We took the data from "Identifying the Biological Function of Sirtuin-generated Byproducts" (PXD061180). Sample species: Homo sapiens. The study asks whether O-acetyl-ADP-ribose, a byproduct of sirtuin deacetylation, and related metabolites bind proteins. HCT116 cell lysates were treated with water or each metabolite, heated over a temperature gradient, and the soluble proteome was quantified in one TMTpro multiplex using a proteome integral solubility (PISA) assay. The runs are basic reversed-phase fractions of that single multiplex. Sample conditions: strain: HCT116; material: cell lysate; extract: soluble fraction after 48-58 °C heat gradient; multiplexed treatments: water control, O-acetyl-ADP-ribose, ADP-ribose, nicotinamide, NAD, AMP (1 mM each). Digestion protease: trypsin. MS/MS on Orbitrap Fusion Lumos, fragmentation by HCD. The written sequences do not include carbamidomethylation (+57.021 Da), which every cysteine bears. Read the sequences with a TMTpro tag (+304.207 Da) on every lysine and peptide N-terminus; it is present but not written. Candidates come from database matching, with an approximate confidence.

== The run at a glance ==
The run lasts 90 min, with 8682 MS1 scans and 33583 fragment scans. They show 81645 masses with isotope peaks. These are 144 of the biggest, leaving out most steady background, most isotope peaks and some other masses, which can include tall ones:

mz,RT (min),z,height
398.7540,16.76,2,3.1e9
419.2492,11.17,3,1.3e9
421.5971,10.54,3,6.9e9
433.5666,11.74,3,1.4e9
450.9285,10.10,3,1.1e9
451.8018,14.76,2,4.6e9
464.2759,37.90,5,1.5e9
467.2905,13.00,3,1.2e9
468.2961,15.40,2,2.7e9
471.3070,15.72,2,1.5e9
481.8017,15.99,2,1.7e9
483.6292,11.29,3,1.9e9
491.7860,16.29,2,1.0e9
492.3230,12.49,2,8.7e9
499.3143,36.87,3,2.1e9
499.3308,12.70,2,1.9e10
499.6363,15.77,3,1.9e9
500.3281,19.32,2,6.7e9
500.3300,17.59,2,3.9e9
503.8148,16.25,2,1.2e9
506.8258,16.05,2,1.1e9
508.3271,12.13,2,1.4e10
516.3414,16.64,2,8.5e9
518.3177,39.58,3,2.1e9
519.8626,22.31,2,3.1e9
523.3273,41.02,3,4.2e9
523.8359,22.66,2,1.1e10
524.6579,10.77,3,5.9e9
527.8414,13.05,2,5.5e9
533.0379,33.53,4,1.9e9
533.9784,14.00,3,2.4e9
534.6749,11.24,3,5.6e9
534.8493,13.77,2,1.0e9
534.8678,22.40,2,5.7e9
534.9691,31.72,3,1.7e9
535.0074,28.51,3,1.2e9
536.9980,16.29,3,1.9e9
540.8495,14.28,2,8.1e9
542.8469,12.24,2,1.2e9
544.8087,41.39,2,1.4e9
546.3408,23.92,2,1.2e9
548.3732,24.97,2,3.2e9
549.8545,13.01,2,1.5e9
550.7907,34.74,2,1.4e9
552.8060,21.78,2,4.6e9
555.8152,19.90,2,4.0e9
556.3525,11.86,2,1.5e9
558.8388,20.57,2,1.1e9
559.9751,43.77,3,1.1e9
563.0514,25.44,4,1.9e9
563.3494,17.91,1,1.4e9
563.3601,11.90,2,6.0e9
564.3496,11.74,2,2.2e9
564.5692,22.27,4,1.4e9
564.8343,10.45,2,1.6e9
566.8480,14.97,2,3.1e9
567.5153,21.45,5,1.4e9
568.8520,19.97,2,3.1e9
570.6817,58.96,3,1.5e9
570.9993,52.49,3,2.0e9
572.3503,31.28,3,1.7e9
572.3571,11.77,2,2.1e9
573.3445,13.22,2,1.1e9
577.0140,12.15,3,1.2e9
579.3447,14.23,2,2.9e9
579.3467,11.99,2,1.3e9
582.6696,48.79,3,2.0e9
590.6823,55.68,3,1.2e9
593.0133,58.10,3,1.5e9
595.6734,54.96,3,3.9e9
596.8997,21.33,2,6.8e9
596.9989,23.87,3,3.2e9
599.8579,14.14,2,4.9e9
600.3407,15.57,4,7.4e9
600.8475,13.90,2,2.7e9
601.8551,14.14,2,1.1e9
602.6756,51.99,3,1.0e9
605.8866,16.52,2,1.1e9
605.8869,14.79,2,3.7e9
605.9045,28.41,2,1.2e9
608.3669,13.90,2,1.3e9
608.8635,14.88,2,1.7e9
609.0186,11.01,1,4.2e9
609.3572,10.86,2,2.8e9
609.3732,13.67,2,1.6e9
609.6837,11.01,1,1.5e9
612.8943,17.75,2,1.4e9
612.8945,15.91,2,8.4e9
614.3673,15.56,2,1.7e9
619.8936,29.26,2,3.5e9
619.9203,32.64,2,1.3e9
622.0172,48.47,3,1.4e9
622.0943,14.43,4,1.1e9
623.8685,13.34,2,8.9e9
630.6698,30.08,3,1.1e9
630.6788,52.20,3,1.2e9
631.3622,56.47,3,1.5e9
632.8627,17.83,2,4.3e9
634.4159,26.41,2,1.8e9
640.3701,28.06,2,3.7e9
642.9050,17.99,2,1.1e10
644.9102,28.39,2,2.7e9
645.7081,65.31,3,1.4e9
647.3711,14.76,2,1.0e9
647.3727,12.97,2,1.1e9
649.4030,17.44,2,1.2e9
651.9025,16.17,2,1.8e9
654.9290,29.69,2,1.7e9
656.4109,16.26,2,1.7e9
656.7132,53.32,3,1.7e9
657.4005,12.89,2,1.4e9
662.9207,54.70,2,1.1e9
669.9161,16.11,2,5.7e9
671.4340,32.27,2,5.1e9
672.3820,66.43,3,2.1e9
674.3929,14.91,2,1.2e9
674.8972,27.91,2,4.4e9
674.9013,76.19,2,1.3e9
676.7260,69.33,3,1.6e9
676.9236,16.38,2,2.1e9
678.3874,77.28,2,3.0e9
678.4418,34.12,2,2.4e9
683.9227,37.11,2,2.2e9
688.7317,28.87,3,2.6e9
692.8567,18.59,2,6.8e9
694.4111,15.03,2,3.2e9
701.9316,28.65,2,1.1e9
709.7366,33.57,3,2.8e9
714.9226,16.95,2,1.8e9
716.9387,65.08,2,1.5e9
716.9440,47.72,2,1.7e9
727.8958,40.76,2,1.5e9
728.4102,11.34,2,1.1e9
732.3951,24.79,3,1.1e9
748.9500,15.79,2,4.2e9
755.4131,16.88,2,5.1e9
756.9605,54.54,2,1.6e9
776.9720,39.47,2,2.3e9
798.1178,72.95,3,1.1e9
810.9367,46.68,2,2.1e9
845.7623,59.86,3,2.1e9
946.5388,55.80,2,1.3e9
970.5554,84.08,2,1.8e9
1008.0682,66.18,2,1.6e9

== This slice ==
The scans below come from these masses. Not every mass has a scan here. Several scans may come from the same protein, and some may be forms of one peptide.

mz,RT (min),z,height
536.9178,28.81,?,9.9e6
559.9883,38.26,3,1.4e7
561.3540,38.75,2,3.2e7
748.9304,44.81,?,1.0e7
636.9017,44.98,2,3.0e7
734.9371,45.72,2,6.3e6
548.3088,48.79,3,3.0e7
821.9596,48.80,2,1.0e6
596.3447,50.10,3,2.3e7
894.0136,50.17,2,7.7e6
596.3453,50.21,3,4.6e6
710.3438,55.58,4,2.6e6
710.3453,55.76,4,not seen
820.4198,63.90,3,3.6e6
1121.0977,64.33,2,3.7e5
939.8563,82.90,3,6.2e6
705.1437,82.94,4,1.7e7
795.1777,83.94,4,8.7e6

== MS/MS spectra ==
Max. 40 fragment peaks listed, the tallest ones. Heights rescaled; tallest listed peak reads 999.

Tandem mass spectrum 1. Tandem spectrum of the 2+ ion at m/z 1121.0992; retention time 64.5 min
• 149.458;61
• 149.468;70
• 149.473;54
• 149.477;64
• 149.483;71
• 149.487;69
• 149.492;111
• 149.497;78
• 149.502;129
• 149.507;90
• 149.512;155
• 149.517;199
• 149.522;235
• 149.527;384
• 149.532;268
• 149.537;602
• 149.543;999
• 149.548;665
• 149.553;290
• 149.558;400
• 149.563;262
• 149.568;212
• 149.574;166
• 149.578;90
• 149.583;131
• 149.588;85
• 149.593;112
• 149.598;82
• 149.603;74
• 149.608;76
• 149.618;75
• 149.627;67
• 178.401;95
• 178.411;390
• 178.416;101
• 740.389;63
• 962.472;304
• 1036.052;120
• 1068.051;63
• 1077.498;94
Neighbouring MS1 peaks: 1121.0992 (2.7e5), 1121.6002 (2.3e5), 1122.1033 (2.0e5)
Labelled peaks:
962.472: y8
1077.498: y9
740.389: b4
Top candidate: TYGNVLVLDGVIQCTER
Probability correct: 60%

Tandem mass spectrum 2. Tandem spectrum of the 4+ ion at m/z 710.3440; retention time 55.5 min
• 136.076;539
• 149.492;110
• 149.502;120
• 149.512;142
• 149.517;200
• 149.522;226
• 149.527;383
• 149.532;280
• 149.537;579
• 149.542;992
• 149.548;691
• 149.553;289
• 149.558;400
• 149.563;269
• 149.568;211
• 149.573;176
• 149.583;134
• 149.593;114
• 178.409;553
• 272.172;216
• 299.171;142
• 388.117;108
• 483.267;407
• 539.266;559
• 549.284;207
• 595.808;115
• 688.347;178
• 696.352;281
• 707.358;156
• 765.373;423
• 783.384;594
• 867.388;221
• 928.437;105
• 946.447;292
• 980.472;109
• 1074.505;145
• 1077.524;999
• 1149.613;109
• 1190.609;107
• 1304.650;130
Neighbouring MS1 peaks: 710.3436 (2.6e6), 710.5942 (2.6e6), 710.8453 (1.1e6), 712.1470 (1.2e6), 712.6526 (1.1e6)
Labelled peaks:
1077.524: y9
783.384: b4
539.266: y9++
136.076: Y immonium
765.373: b4-H2O
483.267: y4
946.447: b5
696.352: b3
867.388: y7
272.172: y2
549.284: b2
688.347: y12++
707.358: y6
1074.505: b6
299.171: int. IAN
1304.650: y11
595.808: y10++
980.472: y8
1190.609: y10
928.437: b5-H2O
Top candidate: DEFSYQEM[Oxidation]IANLPLCSHPNPR
Probability correct: 99%

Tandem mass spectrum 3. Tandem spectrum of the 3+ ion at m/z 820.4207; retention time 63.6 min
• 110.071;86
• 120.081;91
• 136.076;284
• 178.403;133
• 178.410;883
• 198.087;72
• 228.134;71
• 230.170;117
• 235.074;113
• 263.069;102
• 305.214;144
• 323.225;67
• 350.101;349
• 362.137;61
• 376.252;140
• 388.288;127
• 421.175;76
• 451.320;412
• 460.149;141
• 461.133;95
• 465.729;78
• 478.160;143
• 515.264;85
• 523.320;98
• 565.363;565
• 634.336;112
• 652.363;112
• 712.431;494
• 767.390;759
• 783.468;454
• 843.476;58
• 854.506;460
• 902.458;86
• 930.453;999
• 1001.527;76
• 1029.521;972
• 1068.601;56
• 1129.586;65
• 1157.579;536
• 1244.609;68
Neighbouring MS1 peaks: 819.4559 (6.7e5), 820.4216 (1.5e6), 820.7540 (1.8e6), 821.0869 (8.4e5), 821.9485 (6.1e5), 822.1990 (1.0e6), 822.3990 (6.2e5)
Labelled peaks:
930.453: b5
1029.521: b6
767.390: b4
565.363: y2
1157.579: b7
712.431: y3
854.506: y5
783.468: y4
451.320: y1
350.101: int. SM[Oxidation]D
136.076: Y immonium
305.214: intact tag
478.160: int. QSM[Oxidation]D
376.252: b1
235.074: int. SM[Oxidation]
652.363: b3
263.069: int. M[Oxidation]D
523.320: b2
120.081: F immonium
902.458: a5
1001.527: a6
228.134: int. VQ
1244.609: b8
1129.586: a7
362.137: int. M[Oxidation]DV
1068.601: y7
Top candidate: AFEDYVQSM[Oxidation]DVAAFNK
Probability correct: 99%

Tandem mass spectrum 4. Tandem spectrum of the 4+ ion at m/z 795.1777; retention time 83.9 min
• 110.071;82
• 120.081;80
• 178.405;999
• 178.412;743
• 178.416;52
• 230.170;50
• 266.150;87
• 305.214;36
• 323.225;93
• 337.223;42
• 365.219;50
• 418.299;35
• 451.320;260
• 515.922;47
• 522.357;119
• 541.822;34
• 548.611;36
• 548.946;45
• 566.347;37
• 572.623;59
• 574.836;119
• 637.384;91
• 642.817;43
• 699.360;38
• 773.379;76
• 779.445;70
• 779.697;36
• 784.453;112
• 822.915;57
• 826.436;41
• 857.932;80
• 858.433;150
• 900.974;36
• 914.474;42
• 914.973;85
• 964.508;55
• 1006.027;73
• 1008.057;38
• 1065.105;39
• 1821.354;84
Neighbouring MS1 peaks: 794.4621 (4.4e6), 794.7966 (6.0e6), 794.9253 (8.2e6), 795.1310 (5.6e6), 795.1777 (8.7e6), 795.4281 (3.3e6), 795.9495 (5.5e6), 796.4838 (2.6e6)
Labelled peaks:
451.320: y1
858.433: b13++ isotope
522.357: y2
574.836: y8++
784.453: y4
637.384: y3
266.150: int. PPA
914.973: b14++ isotope
110.071: H immonium
120.081: F immonium
857.932: b13++
365.219: int. PPAV
548.946: b12+++ isotope
642.817: b9++
914.474: b14++
699.360: b10++
548.611: b12+++
305.214: intact tag
Top candidate: GDLSGHFEHLM[Oxidation]VALVTPPAVFDAK with an M+2 precursor
Probability correct: 90%

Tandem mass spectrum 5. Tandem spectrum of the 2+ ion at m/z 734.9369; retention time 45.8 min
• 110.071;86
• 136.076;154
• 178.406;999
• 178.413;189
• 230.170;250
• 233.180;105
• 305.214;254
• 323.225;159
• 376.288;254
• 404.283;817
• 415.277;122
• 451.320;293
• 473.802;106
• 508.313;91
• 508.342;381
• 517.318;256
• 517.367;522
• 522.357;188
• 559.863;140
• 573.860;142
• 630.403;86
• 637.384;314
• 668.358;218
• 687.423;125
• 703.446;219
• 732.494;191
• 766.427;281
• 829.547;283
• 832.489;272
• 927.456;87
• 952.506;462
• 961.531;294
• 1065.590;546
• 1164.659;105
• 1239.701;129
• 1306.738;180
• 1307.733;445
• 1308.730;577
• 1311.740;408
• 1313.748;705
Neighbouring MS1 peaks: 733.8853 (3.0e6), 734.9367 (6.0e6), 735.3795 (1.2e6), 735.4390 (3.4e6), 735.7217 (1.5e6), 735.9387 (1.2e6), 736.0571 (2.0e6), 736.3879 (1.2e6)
Labelled peaks:
404.283: b1
1065.590: y6
517.367: b2
952.506: y5
508.342: y2
637.384: y3
961.531: b5
451.320: y1
766.427: y4
832.489: b4
305.214: intact tag
376.288: a1
703.446: b3
Top candidate: VLWEEGK
Probability correct: 99%

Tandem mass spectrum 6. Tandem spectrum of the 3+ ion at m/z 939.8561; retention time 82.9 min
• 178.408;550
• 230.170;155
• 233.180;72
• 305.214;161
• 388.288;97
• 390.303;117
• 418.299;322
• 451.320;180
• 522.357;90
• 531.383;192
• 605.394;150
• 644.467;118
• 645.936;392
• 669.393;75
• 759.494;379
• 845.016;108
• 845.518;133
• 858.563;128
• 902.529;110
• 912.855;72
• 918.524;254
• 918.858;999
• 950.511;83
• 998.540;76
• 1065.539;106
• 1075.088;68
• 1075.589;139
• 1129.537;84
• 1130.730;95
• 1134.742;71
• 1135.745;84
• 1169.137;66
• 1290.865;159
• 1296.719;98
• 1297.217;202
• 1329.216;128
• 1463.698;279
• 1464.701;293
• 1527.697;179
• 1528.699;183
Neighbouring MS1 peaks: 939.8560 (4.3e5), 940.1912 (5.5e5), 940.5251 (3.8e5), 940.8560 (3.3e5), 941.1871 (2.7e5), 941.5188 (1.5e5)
Labelled peaks:
645.936: b6++
759.494: b4
418.299: b1
1464.701: y10-CH4SO isotope
1463.698: y10-CH4SO
918.524: parent-CH4SO+++
531.383: b2
1528.699: y10 isotope
451.320: y1
1527.697: y10
305.214: intact tag
1290.865: b6
605.394: y3-CH4SO
1075.589: b13++ isotope
845.518: b9++ isotope
858.563: b5
644.467: b3
390.303: a1
902.529: b10++
845.016: b9++
1065.539: y7-CH4SO
522.357: y2
1129.537: y7
950.511: y6-CH4SO
669.393: y3
1075.088: b13++
Top candidate: ILLDVKPWDDETDM[Oxidation]AK
Probability correct: 99%

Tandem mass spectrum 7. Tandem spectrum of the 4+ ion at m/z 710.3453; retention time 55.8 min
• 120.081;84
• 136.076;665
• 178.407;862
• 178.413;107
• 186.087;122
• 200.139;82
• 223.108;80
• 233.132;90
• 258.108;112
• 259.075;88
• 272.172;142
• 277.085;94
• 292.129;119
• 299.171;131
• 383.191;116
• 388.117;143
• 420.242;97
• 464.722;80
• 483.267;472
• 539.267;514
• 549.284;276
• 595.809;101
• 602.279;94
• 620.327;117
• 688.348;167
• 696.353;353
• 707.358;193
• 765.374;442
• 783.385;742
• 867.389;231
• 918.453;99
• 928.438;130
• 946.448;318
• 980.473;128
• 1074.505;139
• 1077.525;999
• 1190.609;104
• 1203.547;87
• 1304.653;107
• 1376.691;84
Same precursor as scan 2 and at about the same time. The peaks in common include scan 2's y7, y8, y9, y9++, y10, y10++, y11 and y12++.
Labelled peaks:
1077.525: y9
783.385: b4
136.076: Y immonium
539.267: y9++
483.267: y4
765.374: b4-H2O
696.353: b3
946.448: b5
549.284: b2
867.389: y7
707.358: y6
688.348: y12++
272.172: y2
1074.505: b6
299.171: int. IAN
928.438: b5-H2O
980.473: y8
186.087: int. AN
292.129: int. YQ
620.327: y5
258.108: int. QE
1304.653: y11
1190.609: y10
595.809: y10++
918.453: a5
420.242: b1
277.085: int. EM[Oxidation]
259.075: int. EM[Oxidation]-H2O
1203.547: b7
120.081: F immonium
Top candidate: DEFSYQEM[Oxidation]IANLPLCSHPNPR
Probability correct: 99%

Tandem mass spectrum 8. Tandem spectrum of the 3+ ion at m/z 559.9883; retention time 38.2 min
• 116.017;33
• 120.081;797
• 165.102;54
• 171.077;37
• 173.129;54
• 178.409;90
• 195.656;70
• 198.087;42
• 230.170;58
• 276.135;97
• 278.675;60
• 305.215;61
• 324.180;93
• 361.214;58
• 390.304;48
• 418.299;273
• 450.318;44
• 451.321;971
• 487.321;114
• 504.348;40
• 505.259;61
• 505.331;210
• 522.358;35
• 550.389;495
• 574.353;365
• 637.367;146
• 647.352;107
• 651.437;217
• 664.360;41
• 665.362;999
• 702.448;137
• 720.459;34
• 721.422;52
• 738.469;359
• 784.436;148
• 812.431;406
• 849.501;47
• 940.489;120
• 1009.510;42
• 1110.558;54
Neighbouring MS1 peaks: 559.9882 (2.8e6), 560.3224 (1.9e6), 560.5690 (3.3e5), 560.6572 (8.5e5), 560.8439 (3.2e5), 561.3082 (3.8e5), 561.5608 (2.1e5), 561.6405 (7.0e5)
Labelled peaks:
665.362: b3
451.321: y1
120.081: F immonium
550.389: y2
812.431: b4
738.469: y4
418.299: b1
651.437: y3
505.331: b2
784.436: a4
637.367: a3
940.489: b5
487.321: b2-H2O
647.352: b3-H2O
276.135: int. FQ
305.215: intact tag
1110.558: b7-H2O
390.304: a1
849.501: y5-NH3
1009.510: b6-H2O
720.459: y4-H2O
Top candidate: ISCFQSTVK
Probability correct: 99%

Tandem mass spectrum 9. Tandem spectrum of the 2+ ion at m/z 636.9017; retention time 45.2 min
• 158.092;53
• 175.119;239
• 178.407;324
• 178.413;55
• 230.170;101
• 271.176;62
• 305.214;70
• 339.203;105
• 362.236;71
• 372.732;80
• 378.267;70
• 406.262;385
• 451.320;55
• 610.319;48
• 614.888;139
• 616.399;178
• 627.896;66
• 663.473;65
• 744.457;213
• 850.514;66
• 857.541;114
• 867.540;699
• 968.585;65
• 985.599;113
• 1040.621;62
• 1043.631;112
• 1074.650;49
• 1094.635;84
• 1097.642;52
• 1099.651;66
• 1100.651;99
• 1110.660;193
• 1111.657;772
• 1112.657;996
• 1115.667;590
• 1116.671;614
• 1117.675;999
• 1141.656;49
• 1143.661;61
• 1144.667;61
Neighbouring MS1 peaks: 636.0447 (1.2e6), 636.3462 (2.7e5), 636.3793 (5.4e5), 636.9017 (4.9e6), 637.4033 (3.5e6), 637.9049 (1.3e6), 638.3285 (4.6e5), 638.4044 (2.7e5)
Labelled peaks:
867.540: y7
406.262: b1
175.119: y1
744.457: b4
616.399: b3
857.541: b5
985.599: b6
339.203: int. PIQ
305.214: intact tag
378.267: a1
627.896: parent-H2O++
850.514: y7-NH3
271.176: y2-NH3
158.092: y1-NH3
Top candidate: TPIQLQLR
Probability correct: 99%

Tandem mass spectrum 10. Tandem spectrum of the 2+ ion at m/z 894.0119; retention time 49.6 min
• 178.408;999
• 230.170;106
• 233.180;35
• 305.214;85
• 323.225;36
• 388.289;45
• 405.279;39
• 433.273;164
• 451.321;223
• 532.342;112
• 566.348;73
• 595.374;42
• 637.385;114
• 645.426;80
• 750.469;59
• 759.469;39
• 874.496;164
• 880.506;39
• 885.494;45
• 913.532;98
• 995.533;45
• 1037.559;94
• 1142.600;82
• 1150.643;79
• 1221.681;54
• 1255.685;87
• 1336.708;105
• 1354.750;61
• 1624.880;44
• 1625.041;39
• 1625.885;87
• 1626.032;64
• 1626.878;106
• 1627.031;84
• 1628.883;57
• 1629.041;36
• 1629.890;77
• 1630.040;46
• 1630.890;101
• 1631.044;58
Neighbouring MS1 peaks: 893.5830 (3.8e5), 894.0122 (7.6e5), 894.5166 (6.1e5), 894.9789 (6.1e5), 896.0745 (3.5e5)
Labelled peaks:
451.321: y1
433.273: b1
874.496: b5
637.385: y3
532.342: b2
1336.708: b9
913.532: y5
1037.559: b6
1255.685: y8
305.214: intact tag
1142.600: y7
645.426: b3
1150.643: b7
566.348: y2
1354.750: y9
750.469: y4
1221.681: b8
885.494: parent-NH3++
759.469: b4
405.279: a1
Top candidate: QVLNDYLADK
Probability correct: 99%

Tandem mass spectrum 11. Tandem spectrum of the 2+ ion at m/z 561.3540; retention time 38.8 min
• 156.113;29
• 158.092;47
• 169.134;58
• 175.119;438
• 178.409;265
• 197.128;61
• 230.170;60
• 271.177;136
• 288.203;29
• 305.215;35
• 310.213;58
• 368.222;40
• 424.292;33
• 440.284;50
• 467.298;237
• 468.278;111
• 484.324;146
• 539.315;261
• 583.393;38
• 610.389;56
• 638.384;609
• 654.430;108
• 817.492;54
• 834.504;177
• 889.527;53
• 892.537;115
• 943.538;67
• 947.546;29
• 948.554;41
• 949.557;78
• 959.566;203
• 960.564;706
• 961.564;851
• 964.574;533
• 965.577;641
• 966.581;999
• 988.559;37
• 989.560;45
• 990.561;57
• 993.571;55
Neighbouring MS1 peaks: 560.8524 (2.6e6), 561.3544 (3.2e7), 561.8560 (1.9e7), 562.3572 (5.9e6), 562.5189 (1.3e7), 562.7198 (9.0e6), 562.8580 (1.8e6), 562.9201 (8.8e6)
Labelled peaks:
638.384: b3
175.119: y1
539.315: b2
467.298: y4-NH3
834.504: b5
484.324: y4
271.177: y2-NH3
468.278: b1
654.430: y6
310.213: int. PVL
610.389: a3
440.284: a1
158.092: y1-NH3
583.393: y5
305.215: intact tag
288.203: y2
Top candidate: YAVPVLR
Probability correct: 99%

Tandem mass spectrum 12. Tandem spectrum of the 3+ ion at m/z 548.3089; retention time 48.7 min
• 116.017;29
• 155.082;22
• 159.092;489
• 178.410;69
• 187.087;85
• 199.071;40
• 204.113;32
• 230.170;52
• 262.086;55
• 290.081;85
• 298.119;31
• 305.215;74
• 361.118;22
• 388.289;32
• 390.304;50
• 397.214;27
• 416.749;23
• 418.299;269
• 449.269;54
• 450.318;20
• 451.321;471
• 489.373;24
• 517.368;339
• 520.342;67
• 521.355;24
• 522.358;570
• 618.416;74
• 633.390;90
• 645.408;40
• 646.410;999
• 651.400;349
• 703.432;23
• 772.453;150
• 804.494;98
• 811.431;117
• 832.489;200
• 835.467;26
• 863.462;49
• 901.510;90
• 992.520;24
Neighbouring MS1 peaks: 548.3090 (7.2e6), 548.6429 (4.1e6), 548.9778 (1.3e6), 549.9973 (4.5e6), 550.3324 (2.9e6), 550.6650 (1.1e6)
Labelled peaks:
646.410: b3
522.358: y2
159.092: W immonium
451.321: y1
651.400: y3
517.368: b2
418.299: b1
832.489: b4
811.431: y4
804.494: a4
633.390: y3-H2O
290.081: int. CE
618.416: a3
305.215: intact tag
262.086: int. CE-CO
390.304: a1
397.214: y4-H2O++
489.373: a2
992.520: b5
361.118: int. CEA
Top candidate: LVEWCEAK
Probability correct: 99%

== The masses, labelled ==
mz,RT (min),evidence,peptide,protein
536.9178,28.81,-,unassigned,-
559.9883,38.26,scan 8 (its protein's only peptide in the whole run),ISCFQSTVK,WDR41 (rests on one peptide)
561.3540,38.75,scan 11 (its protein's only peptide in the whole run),YAVPVLR,PDIA5 (rests on one peptide)
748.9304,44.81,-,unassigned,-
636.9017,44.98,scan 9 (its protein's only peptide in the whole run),TPIQLQLR,AGGF1 (rests on one peptide)
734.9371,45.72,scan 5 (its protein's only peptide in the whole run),VLWEEGK,SYMPK (rests on one peptide)
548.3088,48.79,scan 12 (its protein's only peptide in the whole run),LVEWCEAK,RAP1GDS1 (rests on one peptide)
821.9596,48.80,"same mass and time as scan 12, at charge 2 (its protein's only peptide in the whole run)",LVEWCEAK,RAP1GDS1 (rests on one peptide)
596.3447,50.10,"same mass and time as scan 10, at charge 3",QVLNDYLADK,EEF1B2
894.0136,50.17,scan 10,QVLNDYLADK,EEF1B2
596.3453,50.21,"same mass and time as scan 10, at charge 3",QVLNDYLADK,EEF1B2
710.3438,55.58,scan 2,DEFSYQEM[Oxidation]IANLPLCSHPNPR,SRM
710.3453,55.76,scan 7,DEFSYQEM[Oxidation]IANLPLCSHPNPR,SRM
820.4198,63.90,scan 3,AFEDYVQSM[Oxidation]DVAAFNK,EEF1B2
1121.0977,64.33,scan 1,TYGNVLVLDGVIQCTER (uncertain),"SRM, if the peptide is right"
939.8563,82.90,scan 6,ILLDVKPWDDETDM[Oxidation]AK,EEF1B2
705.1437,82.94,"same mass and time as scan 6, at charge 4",ILLDVKPWDDETDM[Oxidation]AK,EEF1B2
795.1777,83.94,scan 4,GDLSGHFEHLM[Oxidation]VALVTPPAVFDAK with an M+2 precursor,ANXA3

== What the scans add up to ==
- Scans 3, 6 and 10: 3 peptides of Elongation factor 1-beta (EEF1B2, P24534). These scans cover residues 13-22, 142-157 and 209-224 of its 225 residues.